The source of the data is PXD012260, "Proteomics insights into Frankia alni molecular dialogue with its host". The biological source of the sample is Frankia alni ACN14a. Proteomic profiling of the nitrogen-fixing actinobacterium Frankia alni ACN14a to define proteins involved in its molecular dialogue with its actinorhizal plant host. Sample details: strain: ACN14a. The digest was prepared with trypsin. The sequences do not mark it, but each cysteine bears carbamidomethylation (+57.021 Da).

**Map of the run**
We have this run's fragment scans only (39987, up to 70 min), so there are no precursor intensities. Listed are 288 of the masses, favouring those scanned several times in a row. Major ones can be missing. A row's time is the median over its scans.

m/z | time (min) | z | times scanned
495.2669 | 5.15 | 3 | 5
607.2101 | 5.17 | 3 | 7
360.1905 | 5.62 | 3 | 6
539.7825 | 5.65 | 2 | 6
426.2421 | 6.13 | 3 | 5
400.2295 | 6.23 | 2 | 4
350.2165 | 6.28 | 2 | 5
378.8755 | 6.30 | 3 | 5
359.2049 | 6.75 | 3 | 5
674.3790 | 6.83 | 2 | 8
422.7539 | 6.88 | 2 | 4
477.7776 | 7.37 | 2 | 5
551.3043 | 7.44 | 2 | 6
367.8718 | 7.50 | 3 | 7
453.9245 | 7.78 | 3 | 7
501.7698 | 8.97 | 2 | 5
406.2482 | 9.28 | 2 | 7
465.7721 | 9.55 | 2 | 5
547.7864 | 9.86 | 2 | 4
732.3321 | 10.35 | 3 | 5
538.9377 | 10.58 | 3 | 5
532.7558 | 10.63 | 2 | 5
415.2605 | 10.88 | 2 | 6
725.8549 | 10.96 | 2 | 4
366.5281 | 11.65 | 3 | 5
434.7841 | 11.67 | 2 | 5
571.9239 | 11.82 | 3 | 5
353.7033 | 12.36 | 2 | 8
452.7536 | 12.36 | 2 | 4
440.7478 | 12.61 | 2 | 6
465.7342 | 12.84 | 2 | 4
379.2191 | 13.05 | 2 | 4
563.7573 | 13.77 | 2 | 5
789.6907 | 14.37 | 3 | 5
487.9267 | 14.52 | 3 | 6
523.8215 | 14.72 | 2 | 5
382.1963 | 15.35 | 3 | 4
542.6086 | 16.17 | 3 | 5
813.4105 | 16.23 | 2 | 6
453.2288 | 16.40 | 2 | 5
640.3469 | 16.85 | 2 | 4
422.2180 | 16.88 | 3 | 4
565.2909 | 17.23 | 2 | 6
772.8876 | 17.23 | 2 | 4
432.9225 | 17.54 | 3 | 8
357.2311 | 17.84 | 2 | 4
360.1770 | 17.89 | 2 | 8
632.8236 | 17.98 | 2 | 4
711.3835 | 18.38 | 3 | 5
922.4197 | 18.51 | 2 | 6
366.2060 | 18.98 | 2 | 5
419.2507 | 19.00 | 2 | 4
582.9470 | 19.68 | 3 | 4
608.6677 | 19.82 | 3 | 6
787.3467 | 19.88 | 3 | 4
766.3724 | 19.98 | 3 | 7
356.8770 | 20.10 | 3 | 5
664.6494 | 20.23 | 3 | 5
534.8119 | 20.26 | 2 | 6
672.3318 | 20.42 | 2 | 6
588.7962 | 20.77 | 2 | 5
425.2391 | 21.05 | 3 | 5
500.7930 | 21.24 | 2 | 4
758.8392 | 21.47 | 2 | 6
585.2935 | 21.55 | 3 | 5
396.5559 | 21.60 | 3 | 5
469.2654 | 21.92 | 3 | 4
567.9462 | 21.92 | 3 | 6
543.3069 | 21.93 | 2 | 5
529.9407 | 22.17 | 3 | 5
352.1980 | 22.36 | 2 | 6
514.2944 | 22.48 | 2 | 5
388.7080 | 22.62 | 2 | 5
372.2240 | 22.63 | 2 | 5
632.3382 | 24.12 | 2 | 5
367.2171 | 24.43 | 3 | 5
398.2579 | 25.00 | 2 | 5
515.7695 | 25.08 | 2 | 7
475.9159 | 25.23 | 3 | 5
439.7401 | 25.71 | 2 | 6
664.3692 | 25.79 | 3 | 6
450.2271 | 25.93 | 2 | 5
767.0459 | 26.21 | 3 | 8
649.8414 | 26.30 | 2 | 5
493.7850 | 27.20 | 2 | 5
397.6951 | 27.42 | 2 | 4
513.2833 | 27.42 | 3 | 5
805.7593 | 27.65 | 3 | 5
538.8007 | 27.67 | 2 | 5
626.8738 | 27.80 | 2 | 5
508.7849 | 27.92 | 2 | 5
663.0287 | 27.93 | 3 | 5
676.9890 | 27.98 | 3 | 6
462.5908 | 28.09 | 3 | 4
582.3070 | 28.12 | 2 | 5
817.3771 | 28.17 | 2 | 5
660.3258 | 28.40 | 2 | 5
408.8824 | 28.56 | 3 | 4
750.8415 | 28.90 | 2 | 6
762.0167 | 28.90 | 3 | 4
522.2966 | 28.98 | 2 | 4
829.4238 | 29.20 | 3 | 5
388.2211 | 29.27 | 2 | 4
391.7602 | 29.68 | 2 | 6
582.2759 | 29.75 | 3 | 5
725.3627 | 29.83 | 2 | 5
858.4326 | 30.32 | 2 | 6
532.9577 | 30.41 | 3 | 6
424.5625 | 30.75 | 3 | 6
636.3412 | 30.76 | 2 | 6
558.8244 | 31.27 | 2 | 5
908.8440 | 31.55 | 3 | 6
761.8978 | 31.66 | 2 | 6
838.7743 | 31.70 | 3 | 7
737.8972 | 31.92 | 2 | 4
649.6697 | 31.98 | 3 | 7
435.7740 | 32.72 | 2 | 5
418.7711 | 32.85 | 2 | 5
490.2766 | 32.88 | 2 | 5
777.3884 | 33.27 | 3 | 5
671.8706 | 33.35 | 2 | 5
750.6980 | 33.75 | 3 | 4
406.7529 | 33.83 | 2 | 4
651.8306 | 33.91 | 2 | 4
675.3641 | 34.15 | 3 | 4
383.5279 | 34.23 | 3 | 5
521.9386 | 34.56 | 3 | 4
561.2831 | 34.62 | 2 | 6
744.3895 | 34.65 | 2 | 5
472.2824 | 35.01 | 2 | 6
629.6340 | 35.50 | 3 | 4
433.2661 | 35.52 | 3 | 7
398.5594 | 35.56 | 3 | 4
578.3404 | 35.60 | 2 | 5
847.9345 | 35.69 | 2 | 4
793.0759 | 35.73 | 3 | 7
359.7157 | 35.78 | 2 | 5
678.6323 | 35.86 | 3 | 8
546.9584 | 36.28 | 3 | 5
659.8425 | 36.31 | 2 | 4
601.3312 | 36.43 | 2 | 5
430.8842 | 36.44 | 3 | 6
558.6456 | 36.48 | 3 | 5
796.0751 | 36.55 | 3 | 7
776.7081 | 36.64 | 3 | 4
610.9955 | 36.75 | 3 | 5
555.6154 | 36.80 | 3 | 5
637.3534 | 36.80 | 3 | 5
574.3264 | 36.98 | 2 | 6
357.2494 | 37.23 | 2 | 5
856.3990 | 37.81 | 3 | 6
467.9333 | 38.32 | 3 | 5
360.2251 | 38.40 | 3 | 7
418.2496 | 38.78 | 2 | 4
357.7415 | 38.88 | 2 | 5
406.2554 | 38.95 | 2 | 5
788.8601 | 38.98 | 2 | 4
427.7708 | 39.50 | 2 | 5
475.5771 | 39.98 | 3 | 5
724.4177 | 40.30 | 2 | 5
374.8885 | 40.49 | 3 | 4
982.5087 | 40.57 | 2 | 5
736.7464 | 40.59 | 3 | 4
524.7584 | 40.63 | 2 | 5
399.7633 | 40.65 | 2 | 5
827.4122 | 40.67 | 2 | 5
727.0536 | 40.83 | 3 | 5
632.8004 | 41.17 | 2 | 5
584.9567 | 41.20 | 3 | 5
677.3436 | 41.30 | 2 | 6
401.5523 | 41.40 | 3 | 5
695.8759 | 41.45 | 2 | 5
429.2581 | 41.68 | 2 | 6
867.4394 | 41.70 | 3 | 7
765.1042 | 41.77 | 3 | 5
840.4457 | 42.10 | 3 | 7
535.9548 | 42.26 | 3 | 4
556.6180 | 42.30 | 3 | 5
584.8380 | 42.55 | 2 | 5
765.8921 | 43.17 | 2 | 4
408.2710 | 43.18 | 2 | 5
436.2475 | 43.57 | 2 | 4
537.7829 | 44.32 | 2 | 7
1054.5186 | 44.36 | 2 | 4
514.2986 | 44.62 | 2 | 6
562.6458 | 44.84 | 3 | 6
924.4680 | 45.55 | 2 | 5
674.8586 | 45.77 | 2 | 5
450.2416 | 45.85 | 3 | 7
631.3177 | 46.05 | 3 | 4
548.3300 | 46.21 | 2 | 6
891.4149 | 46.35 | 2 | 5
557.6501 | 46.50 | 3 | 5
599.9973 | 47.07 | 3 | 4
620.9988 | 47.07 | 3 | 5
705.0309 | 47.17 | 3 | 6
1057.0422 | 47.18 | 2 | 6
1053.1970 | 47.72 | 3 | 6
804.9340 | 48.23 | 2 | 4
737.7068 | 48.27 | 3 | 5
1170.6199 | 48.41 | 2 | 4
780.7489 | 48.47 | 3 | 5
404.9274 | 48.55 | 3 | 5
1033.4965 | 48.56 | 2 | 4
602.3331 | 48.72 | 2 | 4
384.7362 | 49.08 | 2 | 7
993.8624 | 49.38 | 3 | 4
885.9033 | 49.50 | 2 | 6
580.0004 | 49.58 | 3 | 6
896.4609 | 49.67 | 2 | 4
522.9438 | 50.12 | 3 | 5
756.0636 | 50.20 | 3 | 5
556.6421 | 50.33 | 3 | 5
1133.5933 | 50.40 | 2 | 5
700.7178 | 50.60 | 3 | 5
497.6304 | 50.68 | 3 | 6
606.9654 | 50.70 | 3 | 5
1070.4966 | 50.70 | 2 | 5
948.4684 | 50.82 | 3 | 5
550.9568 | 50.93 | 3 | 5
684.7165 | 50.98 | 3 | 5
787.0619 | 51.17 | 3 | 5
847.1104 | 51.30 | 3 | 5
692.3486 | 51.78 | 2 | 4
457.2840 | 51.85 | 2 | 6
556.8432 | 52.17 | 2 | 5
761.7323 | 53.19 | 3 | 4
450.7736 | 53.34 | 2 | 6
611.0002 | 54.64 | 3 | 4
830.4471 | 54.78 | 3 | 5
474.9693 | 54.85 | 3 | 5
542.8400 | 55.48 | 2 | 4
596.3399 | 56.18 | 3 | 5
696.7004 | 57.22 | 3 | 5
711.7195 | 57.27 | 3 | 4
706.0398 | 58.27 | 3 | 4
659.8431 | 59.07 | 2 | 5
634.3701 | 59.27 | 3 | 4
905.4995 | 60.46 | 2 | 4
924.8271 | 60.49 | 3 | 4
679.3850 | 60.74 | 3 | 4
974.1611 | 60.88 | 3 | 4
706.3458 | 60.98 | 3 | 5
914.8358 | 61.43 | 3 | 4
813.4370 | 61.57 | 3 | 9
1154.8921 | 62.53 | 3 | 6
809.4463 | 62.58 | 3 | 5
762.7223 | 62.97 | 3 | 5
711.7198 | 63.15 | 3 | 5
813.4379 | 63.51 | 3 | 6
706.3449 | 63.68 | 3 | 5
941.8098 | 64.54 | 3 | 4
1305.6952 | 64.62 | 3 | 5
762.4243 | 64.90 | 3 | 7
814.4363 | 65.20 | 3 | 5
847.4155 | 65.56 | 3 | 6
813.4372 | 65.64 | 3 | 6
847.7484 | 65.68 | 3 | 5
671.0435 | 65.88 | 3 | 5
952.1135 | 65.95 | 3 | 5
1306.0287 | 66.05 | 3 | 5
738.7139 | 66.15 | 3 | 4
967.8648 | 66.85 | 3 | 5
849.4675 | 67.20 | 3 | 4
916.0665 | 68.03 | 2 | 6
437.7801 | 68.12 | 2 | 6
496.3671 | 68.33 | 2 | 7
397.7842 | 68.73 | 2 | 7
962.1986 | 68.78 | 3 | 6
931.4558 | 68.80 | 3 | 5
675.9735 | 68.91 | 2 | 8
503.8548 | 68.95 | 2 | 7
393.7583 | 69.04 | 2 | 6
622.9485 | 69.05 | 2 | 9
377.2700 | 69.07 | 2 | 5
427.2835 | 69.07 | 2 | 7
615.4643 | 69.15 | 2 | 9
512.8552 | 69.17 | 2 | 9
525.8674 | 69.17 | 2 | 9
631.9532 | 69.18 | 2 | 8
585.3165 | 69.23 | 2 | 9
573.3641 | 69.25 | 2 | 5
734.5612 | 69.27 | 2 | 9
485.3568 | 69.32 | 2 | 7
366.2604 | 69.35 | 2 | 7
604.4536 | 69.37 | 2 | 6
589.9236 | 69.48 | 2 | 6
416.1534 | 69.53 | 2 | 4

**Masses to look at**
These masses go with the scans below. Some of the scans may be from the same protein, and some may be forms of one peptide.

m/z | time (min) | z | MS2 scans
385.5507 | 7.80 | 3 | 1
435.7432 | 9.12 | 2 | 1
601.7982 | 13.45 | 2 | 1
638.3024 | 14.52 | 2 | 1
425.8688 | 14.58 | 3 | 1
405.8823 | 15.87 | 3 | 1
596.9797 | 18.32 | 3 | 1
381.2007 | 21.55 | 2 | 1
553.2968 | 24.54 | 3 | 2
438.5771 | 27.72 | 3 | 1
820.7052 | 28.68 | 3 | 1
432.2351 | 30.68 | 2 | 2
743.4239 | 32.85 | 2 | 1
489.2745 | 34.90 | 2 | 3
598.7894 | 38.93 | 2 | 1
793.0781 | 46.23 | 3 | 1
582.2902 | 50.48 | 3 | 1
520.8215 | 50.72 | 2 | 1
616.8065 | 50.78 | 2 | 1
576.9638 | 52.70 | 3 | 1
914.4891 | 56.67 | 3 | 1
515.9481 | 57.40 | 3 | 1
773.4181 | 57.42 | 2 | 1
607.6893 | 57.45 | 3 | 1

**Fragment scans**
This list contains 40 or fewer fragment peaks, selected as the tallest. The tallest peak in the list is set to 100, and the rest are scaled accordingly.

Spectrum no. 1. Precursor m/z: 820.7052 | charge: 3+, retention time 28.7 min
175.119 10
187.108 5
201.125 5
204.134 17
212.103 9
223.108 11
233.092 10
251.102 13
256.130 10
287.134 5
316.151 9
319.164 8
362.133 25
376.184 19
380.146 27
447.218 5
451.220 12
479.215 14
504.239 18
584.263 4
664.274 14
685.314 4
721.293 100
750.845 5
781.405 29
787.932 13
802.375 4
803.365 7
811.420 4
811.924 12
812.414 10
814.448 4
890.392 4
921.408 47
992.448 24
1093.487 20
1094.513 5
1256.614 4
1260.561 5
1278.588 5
ID: YSEVSGPTSATTGQTATVGCGAGDGK isolated at M+1
How sure: 0.99
Matched peaks: 721.293 (y8), 921.408 (y10), 380.146 (b3), 362.133 (b3-H2O), 992.448 (y11), 1093.487 (y12), 376.184 (y4), 504.239 (y6), 204.134 (y2), 479.215 (b4), 664.274 (y7), 251.102 (b2), 451.220 (a4), 223.108 (a2), 256.130 (GPT internal), 233.092 (b2-H2O), 316.151 (SEV internal), 319.164 (y3), 803.365 (b8-H2O), 1260.561 (y14-H2O), 447.218 (y5), 287.134 (TGQ internal), 1278.588 (y14), 201.125 (TV internal), 187.108 (y2-NH3), 890.392 (b9-H2O)

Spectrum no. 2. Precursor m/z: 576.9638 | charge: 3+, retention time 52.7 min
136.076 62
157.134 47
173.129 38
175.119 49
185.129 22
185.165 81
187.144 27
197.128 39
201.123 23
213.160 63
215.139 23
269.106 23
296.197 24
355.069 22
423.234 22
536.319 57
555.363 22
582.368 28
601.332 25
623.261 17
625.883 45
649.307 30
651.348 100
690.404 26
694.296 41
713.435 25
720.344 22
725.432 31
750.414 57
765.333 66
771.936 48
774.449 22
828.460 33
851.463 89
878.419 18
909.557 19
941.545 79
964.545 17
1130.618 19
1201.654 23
ID: MHGPAEAALTVDLFTR
How sure: 0.99
Matched peaks: 651.348 (y5), 851.463 (y7), 765.333 (b8), 536.319 (y4), 750.414 (y6), 175.119 (y1), 694.296 (b7), 269.106 (b2), 423.234 (y3), 878.419 (b9), 623.261 (b6), 964.545 (y8)

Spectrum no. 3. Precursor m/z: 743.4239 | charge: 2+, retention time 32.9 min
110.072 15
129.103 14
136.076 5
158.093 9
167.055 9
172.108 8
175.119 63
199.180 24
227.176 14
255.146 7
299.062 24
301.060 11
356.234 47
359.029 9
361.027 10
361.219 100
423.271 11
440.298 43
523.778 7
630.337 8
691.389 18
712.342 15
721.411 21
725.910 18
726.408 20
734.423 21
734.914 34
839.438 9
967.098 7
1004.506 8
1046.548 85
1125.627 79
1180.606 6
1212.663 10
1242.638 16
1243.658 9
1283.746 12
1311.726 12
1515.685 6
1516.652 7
ID: LLGRPTTSLADSVR
How sure: 0.90
Matched peaks: 361.219 (y3), 1046.548 (y10), 1125.627 (b11), 175.119 (y1), 440.298 (b4), 734.914 (prec-NH3 2+), 199.180 (a2), 734.423 (prec-H2O 2+), 1242.638 (y12-NH3), 227.176 (b2), 1311.726 (b13), 423.271 (b4-NH3), 1212.663 (b12), 158.093 (y1-NH3), 630.337 (y12 2+), 523.778 (y10 2+)

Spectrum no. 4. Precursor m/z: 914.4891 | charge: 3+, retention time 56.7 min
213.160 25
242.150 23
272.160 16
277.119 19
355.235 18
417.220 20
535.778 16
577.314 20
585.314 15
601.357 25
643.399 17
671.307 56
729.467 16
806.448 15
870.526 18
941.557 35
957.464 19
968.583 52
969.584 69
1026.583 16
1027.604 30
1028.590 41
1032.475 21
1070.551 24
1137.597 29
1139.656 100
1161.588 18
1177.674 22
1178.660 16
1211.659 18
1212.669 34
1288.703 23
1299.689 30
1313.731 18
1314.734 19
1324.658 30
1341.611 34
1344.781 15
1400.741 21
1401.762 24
ID: ASGPTAASTVNLVVATCPANTILLGGGAR isolated at M+2
How sure: 0.90
Matched peaks: 1139.656 (y12), 1299.689 (y13), 1070.551 (b12), 1400.741 (y14), 417.220 (y5), 957.464 (b11), 643.399 (y7), 272.160 (VAT internal)

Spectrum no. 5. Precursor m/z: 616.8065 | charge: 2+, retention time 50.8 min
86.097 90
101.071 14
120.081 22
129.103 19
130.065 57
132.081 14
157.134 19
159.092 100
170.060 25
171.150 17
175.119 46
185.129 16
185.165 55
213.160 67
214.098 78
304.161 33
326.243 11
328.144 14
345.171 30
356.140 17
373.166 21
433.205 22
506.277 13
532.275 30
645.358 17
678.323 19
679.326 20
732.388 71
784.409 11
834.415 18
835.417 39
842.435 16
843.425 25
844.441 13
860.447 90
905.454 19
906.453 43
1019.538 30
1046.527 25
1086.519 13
ID: WWQSLVEER
How sure: 0.99
Matched peaks: 159.092 (imm W), 86.097 (imm L/I), 860.447 (y7), 732.388 (y6), 175.119 (y1), 304.161 (y2), 345.171 (a2), 532.275 (y4), 843.425 (y7-NH3), 1046.527 (y8), 433.205 (y3), 373.166 (b2), 645.358 (y5), 842.435 (y7-H2O), 101.071 (imm Q)
Further peaks fit a co-eluting peptide: VLLAGVGDVMTR, charge 2, m/z 615.85; its peaks: 213.160 (b2), 326.243 (b3), 506.277 (y4), 678.323 (y6), 834.415 (y8), 905.454 (y9)

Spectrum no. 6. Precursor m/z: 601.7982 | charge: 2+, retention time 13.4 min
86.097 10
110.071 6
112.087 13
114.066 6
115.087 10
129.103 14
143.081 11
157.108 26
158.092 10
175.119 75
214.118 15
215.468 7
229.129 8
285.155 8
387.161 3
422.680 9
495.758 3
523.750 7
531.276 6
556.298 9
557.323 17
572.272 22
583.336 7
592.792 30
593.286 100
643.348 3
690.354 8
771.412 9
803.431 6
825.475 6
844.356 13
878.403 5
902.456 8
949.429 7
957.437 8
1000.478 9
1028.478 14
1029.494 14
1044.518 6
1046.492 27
ID: RPACGACALAR
How sure: 0.99
Matched peaks: 593.286 (prec-NH3 2+), 175.119 (y1), 592.792 (prec-H2O 2+), 1046.492 (y10), 157.108 (y1-H2O), 1028.478 (b10), 112.087 (imm R-NH3), 844.356 (b8), 86.097 (imm L/I), 158.092 (y1-NH3), 1000.478 (a10), 422.680 (b8 2+), 229.129 (y2-NH3), 957.437 (b9), 523.750 (y10 2+), 949.429 (y9), 878.403 (y8), 387.161 (b7 2+)

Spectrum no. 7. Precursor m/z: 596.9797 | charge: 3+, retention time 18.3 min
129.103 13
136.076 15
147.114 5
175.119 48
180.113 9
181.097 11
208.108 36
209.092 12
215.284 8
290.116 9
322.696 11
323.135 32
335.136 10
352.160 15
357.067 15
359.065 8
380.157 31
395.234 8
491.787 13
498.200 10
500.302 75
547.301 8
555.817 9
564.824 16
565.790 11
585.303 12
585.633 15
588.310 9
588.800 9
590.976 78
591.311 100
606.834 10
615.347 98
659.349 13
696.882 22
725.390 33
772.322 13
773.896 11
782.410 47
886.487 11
ID: QPNGYTEPILHAHRR
How sure: 0.99
Matched peaks: 591.311 (prec-H2O 3+ isotope), 615.347 (y10 2+), 590.976 (prec-H2O 3+), 500.302 (y8 2+), 175.119 (y1), 782.410 (y13 2+), 208.108 (b2-H2O), 725.390 (y12 2+), 323.135 (b3-NH3), 380.157 (b4-NH3), 696.882 (y11 2+), 564.824 (y9 2+), 136.076 (imm Y), 491.787 (y8-NH3 2+), 772.322 (b7-H2O), 659.349 (y5-NH3), 209.092 (b2-NH3), 773.896 (y13-NH3 2+), 335.136 (NGY internal), 606.834 (y10-NH3 2+), 555.817 (y9-H2O 2+), 395.234 (y6 2+)

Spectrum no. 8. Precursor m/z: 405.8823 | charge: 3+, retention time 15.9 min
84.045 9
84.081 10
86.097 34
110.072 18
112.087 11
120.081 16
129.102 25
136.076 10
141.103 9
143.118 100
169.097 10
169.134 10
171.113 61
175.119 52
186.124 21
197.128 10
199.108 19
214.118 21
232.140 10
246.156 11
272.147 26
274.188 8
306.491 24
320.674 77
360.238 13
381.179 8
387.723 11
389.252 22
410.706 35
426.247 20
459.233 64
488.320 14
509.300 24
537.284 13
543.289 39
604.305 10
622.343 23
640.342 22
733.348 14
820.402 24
ID: VPTPPADGPHAR isolated at M+1
How sure: 0.90
Matched peaks: 459.233 (y9 2+), 175.119 (y1), 410.706 (y8 2+), 306.491 (y9 3+), 820.402 (y8), 110.072 (imm H), 537.284 (y5), 112.087 (imm R-NH3), 246.156 (y2), 169.134 (a2), 197.128 (b2), 381.179 (PPAD internal)

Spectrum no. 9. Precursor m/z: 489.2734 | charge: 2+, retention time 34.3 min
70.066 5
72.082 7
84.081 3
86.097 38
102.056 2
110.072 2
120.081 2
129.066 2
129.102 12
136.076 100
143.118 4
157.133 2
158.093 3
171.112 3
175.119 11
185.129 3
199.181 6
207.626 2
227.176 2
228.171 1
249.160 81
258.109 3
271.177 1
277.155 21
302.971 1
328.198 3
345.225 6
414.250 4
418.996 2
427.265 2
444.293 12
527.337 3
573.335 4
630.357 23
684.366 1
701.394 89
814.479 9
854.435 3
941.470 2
ID: YLAGEVGIR
How sure: 0.99
Matched peaks: 136.076 (imm Y), 701.394 (y7), 249.160 (a2), 86.097 (imm L/I), 630.357 (y6), 277.155 (b2), 444.293 (y4), 175.119 (y1), 814.479 (y8), 72.082 (imm V), 345.225 (y3), 143.118 (GI-CO internal), 573.335 (y5), 328.198 (y3-NH3), 171.112 (GI internal), 158.093 (y1-NH3), 185.129 (LA internal), 258.109 (AGE internal), 157.133 (LA-CO internal), 129.066 (AG internal), 102.056 (imm E), 427.265 (y4-NH3), 271.177 (y2-NH3), 684.366 (y7-NH3)

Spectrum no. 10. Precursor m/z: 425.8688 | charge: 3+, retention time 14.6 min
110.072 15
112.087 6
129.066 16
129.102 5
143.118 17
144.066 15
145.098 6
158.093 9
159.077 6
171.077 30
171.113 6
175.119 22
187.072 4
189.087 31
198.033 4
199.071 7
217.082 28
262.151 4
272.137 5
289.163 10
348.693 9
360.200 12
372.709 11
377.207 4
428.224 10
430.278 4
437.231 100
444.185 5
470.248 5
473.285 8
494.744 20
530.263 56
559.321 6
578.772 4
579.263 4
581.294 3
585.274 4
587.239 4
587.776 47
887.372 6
ID: TDADERDLAGGR
How sure: 0.99
Matched peaks: 437.231 (y8 2+), 530.263 (y10 2+), 587.776 (y11 2+), 189.087 (a2), 217.082 (b2), 175.119 (y1), 494.744 (y9 2+), 129.066 (AG internal), 360.200 (y4), 372.709 (y7 2+), 428.224 (y8-H2O 2+), 289.163 (y3), 158.093 (y1-NH3), 473.285 (y5), 199.071 (b2-H2O), 159.077 (DA-CO internal), 112.087 (imm R-NH3), 272.137 (y3-NH3), 578.772 (y11-H2O 2+), 579.263 (y11-NH3 2+), 187.072 (DA internal)

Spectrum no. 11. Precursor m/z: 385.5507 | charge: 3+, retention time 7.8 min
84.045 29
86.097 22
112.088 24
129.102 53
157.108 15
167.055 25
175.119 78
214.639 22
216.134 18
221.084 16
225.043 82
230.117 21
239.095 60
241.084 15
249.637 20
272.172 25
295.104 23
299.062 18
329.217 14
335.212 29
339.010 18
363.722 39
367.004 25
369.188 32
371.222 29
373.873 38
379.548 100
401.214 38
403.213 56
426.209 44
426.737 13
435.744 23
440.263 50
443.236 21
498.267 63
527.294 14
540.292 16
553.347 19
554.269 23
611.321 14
ID: QRELAERPR
How sure: 0.99
Matched peaks: 379.548 (prec-H2O 3+), 175.119 (y1), 371.222 (y6 2+), 84.045 (imm E-H2O), 272.172 (y2), 112.088 (imm R-NH3), 435.744 (y7 2+), 214.639 (y3 2+), 86.097 (imm L/I), 540.292 (y4-NH3), 157.108 (y1-H2O), 527.294 (b4), 611.321 (y5-NH3), 426.737 (y7-H2O 2+)

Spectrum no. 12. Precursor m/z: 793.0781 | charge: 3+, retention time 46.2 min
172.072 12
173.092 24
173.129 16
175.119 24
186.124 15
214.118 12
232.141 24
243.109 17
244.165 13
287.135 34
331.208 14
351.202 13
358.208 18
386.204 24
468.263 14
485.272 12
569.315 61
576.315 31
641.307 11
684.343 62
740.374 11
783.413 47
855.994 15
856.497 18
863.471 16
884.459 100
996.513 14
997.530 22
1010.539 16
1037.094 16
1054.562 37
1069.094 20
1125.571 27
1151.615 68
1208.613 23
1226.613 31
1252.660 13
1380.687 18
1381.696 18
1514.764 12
ID: TANVVLGHAFDTPGITVDTHVGR
How sure: 0.99
Matched peaks: 884.459 (y8), 1151.615 (y11), 684.343 (y6), 569.315 (y5), 783.413 (y7), 1054.562 (y10), 287.135 (b3), 576.315 (y11 2+), 1226.613 (b12), 1125.571 (b11), 175.119 (y1), 232.141 (y2), 386.204 (b4), 173.092 (b2), 1208.613 (b12-H2O), 997.530 (y9), 358.208 (a4), 1381.696 (b14 isotope), 1380.687 (b14), 863.471 (b9), 1010.539 (b10), 186.124 (NV-CO internal), 468.263 (y4), 331.208 (y3), 996.513 (y19 2+), 1252.660 (y12), 1514.764 (y14), 214.118 (NV internal), 485.272 (b5)

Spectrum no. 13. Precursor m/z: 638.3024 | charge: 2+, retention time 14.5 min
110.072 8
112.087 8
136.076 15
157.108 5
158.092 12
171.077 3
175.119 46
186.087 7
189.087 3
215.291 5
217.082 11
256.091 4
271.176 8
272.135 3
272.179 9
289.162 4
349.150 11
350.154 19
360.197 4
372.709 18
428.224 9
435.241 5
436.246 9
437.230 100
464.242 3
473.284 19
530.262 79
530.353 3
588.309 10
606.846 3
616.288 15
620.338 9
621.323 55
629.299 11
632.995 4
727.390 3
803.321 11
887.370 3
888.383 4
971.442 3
The same neutral mass as scan 10, at another charge and at about the same time. The peaks in common include scan 10's b2, y1, y3, y4, y5, y7 2+, y8 2+ and y10 2+.
ID: TDADERDLAGGR
How sure: 0.99
Matched peaks: 437.230 (y8 2+), 530.262 (y10 2+), 175.119 (y1), 473.284 (y5), 372.709 (y7 2+), 158.092 (y1-NH3), 629.299 (prec-H2O 2+), 803.321 (b7), 217.082 (b2), 588.309 (y6), 428.224 (y8-H2O 2+), 112.087 (imm R-NH3), 186.087 (AGG internal), 157.108 (y1-H2O), 360.197 (y4), 289.162 (y3), 189.087 (a2), 272.135 (y3-NH3), 727.390 (y7-NH3)

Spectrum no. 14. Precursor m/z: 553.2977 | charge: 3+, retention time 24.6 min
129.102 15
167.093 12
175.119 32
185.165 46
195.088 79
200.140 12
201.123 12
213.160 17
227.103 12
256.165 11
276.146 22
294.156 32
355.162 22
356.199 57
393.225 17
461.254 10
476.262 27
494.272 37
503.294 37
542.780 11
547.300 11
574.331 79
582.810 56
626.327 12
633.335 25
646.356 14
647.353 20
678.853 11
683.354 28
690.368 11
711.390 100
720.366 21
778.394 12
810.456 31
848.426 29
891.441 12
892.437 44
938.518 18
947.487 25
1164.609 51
ID: HGVVTPEQVHASLQR
How sure: 0.99
Matched peaks: 711.390 (y6), 574.331 (y5), 195.088 (b2), 356.199 (y6 2+), 582.810 (y10 2+), 1164.609 (y10), 503.294 (y4), 494.272 (b5), 294.156 (b3), 175.119 (y1), 810.456 (y7), 848.426 (b8), 476.262 (b5-H2O), 633.335 (y11 2+), 947.487 (b9), 355.162 (PEQ internal), 276.146 (b3-H2O), 720.366 (b7), 938.518 (y8), 393.225 (b4), 201.123 (VT internal), 167.093 (a2), 227.103 (PE internal), 256.165 (GVV internal), 542.780 (b10 2+)

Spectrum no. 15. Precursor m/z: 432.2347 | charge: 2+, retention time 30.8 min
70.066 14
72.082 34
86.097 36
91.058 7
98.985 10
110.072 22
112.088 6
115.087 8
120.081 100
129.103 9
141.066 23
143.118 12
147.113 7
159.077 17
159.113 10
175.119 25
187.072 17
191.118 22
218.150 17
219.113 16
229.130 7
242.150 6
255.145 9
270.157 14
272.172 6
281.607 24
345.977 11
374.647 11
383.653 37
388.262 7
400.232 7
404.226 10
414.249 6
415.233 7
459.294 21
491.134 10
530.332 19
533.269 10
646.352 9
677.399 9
ID: ADFAAGIAK
How sure: 0.99
Matched peaks: 120.081 (imm F), 86.097 (imm L/I), 459.294 (y5), 530.332 (y6), 159.077 (a2), 218.150 (y2), 187.072 (b2), 677.399 (y7), 129.103 (y1-H2O), 147.113 (y1), 242.150 (AGI internal)

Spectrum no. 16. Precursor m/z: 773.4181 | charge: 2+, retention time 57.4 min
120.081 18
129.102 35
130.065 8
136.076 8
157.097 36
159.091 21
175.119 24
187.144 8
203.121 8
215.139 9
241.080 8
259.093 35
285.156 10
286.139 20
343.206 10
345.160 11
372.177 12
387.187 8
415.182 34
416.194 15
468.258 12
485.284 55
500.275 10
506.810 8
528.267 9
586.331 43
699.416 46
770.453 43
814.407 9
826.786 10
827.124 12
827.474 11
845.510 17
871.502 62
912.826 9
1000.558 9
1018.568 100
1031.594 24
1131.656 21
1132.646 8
ID: GVEEIFTALTPVNR
How sure: 0.99
Matched peaks: 1018.568 (y9), 871.502 (y8), 485.284 (y4), 699.416 (y6), 770.453 (y7), 586.331 (y5), 157.097 (b2), 259.093 (EE internal), 129.102 (a2), 415.182 (b4), 175.119 (y1), 1131.656 (y10), 286.139 (b3), 120.081 (imm F), 372.177 (EEI internal), 468.258 (y4-NH3), 500.275 (a5), 1000.558 (y9-H2O), 528.267 (b5), 215.139 (LT internal), 387.187 (a4), 187.144 (LT-CO internal)

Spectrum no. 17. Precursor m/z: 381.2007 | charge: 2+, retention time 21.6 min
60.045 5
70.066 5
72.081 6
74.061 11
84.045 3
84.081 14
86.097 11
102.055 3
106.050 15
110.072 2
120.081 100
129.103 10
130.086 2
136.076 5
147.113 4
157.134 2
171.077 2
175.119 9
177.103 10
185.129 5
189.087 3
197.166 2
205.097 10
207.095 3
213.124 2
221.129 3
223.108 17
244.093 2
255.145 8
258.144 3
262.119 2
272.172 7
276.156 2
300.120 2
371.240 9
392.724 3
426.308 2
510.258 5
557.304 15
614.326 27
ID: FGGEVPR
How sure: 0.99
Matched peaks: 120.081 (imm F), 614.326 (y6), 557.304 (y5), 205.097 (b2), 177.103 (a2), 371.240 (y3), 175.119 (y1), 255.145 (y2-NH3), 272.172 (y2), 72.081 (imm V), 70.066 (imm P), 102.055 (imm E), 84.045 (imm E-H2O), 244.093 (GGE internal), 262.119 (b3)

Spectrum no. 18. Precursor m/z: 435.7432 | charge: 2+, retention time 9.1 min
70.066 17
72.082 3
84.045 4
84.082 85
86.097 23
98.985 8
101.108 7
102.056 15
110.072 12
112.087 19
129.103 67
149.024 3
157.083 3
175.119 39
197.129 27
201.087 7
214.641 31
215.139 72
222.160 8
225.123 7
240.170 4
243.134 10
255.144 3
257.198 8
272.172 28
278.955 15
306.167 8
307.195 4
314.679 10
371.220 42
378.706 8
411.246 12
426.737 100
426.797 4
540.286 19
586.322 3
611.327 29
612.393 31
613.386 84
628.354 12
Against scan 11, the neutral mass is about 284.16 Da lighter. The peaks in common include scan 11's y1, y2 and y6 2+. Moved by the same mass: that scan's b4 to 243.134 (b2 here).
ID: ELAERPR
How sure: 0.95
Matched peaks: 426.737 (prec-H2O 2+), 215.139 (a2), 371.220 (y6 2+), 175.119 (y1), 611.327 (y5-NH3), 272.172 (y2), 86.097 (imm L/I), 112.087 (imm R-NH3), 540.286 (y4-NH3), 70.066 (imm P), 102.056 (a1), 628.354 (y5), 411.246 (y3-NH3), 243.134 (b2), 314.679 (y5 2+), 306.167 (y5-NH3 2+), 225.123 (b2-H2O), 201.087 (AE internal), 84.045 (imm E-H2O), 255.144 (y2-NH3)

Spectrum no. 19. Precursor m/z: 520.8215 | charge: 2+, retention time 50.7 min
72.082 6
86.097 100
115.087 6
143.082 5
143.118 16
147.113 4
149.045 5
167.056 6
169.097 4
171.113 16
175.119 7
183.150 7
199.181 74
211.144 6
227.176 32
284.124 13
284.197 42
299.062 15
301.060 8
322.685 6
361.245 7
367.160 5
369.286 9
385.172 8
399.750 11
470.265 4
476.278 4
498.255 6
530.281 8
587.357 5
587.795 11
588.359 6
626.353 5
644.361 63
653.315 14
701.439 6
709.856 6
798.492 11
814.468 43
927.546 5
ID: LLGLPADTLK
How sure: 0.99
Matched peaks: 86.097 (imm L/I), 199.181 (a2), 644.361 (y6), 814.468 (y8), 284.197 (b3), 227.176 (b2), 143.118 (LG-CO internal), 171.113 (LG internal), 284.124 (PAD internal), 530.281 (y5-NH3), 385.172 (PADT internal), 183.150 (LP-CO internal), 361.245 (y3), 322.685 (y6 2+), 211.144 (LP internal), 498.255 (PADTL internal), 626.353 (y6-H2O), 927.546 (y9), 147.113 (y1), 169.097 (PA internal)

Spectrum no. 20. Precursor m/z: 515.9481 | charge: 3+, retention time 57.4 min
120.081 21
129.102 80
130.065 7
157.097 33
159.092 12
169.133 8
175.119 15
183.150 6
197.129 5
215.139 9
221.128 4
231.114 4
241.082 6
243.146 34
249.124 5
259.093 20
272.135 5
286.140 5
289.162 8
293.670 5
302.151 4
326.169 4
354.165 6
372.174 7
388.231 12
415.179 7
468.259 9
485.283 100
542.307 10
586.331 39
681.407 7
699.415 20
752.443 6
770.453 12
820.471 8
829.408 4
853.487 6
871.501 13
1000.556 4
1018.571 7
The same neutral mass as scan 16, in a different charge state and at about the same time. Shared peaks include scan 16's b4, y1, y4, y5, y6, y7, y8 and y9.
ID: GVEEIFTALTPVNR
How sure: 0.99
Matched peaks: 485.283 (y4), 129.102 (a2), 586.331 (y5), 243.146 (y4 2+), 157.097 (b2), 120.081 (imm F), 699.415 (y6), 259.093 (EE internal), 175.119 (y1), 871.501 (y8), 770.453 (y7), 388.231 (y3), 215.139 (LT internal), 468.259 (y4-NH3), 169.133 (PV-CO internal), 289.162 (y2), 1018.571 (y9), 415.179 (b4), 681.407 (y6-H2O), 372.174 (EEI internal), 752.443 (y7-H2O), 853.487 (y8-H2O), 241.082 (EE-H2O internal), 354.165 (EEI-H2O internal), 272.135 (y2-NH3), 293.670 (y5 2+), 249.124 (FT internal), 286.140 (b3), 197.129 (PV internal), 829.408 (b8-H2O), 1000.556 (y9-H2O), 221.128 (FT-CO internal), 231.114 (FT-H2O internal)

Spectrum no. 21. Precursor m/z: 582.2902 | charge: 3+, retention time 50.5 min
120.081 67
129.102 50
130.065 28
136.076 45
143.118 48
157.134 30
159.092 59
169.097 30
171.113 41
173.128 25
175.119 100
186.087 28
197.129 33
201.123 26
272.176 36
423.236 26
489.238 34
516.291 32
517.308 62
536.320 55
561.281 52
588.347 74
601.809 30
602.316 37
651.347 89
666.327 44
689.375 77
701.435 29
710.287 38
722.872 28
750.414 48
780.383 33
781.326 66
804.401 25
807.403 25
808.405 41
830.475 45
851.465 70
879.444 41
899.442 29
Relative to scan 2, the neutral mass is about 15.98 Da heavier. Recurring here: scan 2's y1, y3, y4, y5, y6 and y7. Shifted by that mass: that scan's b7 to 710.287, b8 to 781.326.
ID: M(+15.99)HGPAEAALTVDLFTR
How sure: 0.90
Matched peaks: 175.119 (y1), 651.347 (y5), 851.465 (y7), 120.081 (imm F), 781.326 (b8), 536.320 (y4), 750.414 (y6), 710.287 (b7), 423.236 (y3)
Further peaks fit a co-eluting peptide: VFKGGVEPVEIASALAR, charge 3, m/z 581.66; its peaks: 517.308 (y5), 588.347 (b6), 701.435 (y7), 830.475 (y8)

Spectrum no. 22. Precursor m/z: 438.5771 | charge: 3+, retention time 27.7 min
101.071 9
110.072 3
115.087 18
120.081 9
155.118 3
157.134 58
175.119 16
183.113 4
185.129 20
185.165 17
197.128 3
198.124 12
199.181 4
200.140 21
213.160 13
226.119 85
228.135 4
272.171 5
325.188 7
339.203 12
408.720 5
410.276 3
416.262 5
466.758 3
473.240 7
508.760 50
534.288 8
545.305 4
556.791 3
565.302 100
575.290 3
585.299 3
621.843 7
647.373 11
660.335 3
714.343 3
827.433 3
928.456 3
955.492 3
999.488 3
ID: ALLAERDELQR
How sure: 0.99
Matched peaks: 565.302 (y9 2+), 157.134 (a2), 508.760 (y8 2+), 185.129 (b2), 175.119 (y1), 101.071 (imm Q), 621.843 (y10 2+), 473.240 (y7 2+), 408.720 (y6 2+), 416.262 (y3), 545.305 (y4), 660.335 (y5), 999.488 (y8-NH3), 928.456 (y7-NH3), 556.791 (y9-NH3 2+)

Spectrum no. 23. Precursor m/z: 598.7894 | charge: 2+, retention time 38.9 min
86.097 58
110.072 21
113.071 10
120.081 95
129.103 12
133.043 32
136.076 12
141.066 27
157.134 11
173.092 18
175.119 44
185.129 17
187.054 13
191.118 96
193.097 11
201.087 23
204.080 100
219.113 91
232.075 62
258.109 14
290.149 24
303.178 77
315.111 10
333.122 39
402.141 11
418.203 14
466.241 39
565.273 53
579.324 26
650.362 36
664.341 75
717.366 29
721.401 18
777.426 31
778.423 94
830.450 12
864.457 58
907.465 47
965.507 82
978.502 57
ID: CATSLVFDGAR
How sure: 0.99
Matched peaks: 204.080 (a2), 120.081 (imm F), 965.507 (y9), 303.178 (y3), 664.341 (y6), 232.075 (b2), 86.097 (imm L/I), 864.457 (y8), 565.273 (y5), 175.119 (y1), 333.122 (b3), 133.043 (a1), 777.426 (y7), 173.092 (AT internal), 418.203 (y4), 402.141 (b4-H2O), 315.111 (b3-H2O)
Further peaks fit a co-eluting peptide: AFAEGAALGAYR, charge 2, m/z 598.81; its peaks: 219.113 (b2), 290.149 (b3), 466.241 (y4), 579.324 (y5), 650.362 (y6), 721.401 (y7), 778.423 (y8), 907.465 (y9), 978.502 (y10)

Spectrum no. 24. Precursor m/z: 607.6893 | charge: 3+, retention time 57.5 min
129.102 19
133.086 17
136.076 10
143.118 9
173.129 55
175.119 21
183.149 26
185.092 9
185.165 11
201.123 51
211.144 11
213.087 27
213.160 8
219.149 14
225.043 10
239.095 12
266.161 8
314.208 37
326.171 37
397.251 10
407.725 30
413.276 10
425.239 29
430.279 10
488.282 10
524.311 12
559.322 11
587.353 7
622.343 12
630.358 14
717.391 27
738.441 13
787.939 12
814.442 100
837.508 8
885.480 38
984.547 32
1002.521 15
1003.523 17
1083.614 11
ID: SLLVPDIVVAPSAEVVGR
How sure: 0.99
Matched peaks: 814.442 (y8), 173.129 (a2), 201.123 (b2), 885.480 (y9), 326.171 (PDI internal), 314.208 (b3), 984.547 (y10), 407.725 (y8 2+), 425.239 (LVPD internal), 213.087 (PD internal), 717.391 (y7), 175.119 (y1), 630.358 (y6), 738.441 (b7), 524.311 (PDIVV internal), 185.165 (LV-CO internal), 1083.614 (y11), 559.322 (y5), 430.279 (y4), 413.276 (b4), 185.092 (PS internal), 837.508 (b8), 213.160 (LV internal)

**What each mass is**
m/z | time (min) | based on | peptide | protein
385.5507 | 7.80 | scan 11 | QRELAERPR | aceB
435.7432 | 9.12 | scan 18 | ELAERPR | aceB
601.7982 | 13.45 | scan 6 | RPACGACALAR | nth
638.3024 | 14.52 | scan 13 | TDADERDLAGGR | Methyltransferase (Q0RLK3)
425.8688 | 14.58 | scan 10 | TDADERDLAGGR | Methyltransferase (Q0RLK3)
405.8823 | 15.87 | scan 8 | VPTPPADGPHAR isolated at M+1 | 3'-phosphate/5'-hydroxy nucleic acid ligase (Q0RHU8)
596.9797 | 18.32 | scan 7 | QPNGYTEPILHAHRR | aceB
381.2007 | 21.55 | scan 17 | FGGEVPR | nth
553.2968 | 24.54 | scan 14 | HGVVTPEQVHASLQR | aceB
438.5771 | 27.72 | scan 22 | ALLAERDELQR | aceB
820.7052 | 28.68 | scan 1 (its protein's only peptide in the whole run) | YSEVSGPTSATTGQTATVGCGAGDGK isolated at M+1 | Uncharacterized protein (Q0RBU6) (rests on one peptide)
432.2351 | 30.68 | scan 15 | ADFAAGIAK | Oxidoreductase (Q0RAX2)
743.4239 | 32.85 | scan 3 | LLGRPTTSLADSVR | Oxidoreductase (Q0RAX2)
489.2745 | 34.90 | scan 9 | YLAGEVGIR | Methyltransferase (Q0RLK3)
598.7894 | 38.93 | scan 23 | CATSLVFDGAR | aceB
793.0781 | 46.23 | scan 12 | TANVVLGHAFDTPGITVDTHVGR | nth
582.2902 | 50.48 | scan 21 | M(+15.99)HGPAEAALTVDLFTR | aceB
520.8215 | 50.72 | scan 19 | LLGLPADTLK | aceB
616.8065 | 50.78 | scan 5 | WWQSLVEER | Methyltransferase (Q0RLK3)
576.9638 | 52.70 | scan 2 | MHGPAEAALTVDLFTR | aceB
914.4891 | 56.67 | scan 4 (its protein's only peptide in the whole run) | ASGPTAASTVNLVVATCPANTILLGGGAR isolated at M+2 | Uncharacterized protein (Q0RBU6) (rests on one peptide)
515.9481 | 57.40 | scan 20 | GVEEIFTALTPVNR | aceB
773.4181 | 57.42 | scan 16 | GVEEIFTALTPVNR | aceB
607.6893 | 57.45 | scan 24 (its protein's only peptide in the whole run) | SLLVPDIVVAPSAEVVGR | Putative restriction endonuclease domain-containing protein (Q0RB63) (rests on one peptide)

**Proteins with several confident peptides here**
- Scans 1 and 4: 2 peptides of Uncharacterized protein (FRAAL6461, Q0RBU6). These scans cover residues 152-180 and 258-283 of its 361 residues.
- Scans 2, 7, 11, 14, 16, 18, 19, 20, 21, 22 and 23: 9 peptides of Malate synthase G (aceB, Q0REJ5). These scans cover residues 38-62, 398-413, 417-426, 562-570, 648-662 and 691-716 of its 725 residues.
- Scans 3 and 15: 2 peptides of Oxidoreductase (FRAAL6795, Q0RAX2). These scans cover residues 175-183 and 268-281 of its 285 residues.
- Scans 5, 9, 10 and 13: 3 peptides of Methyltransferase (FRAAL2957, Q0RLK3). These scans cover residues 2-22 and 82-90 of its 285 residues.
- Scans 6, 12 and 17: 3 peptides of Endonuclease III (nth, Q0RBK3). These scans cover residues 127-133, 148-170 and 218-228 of its 258 residues.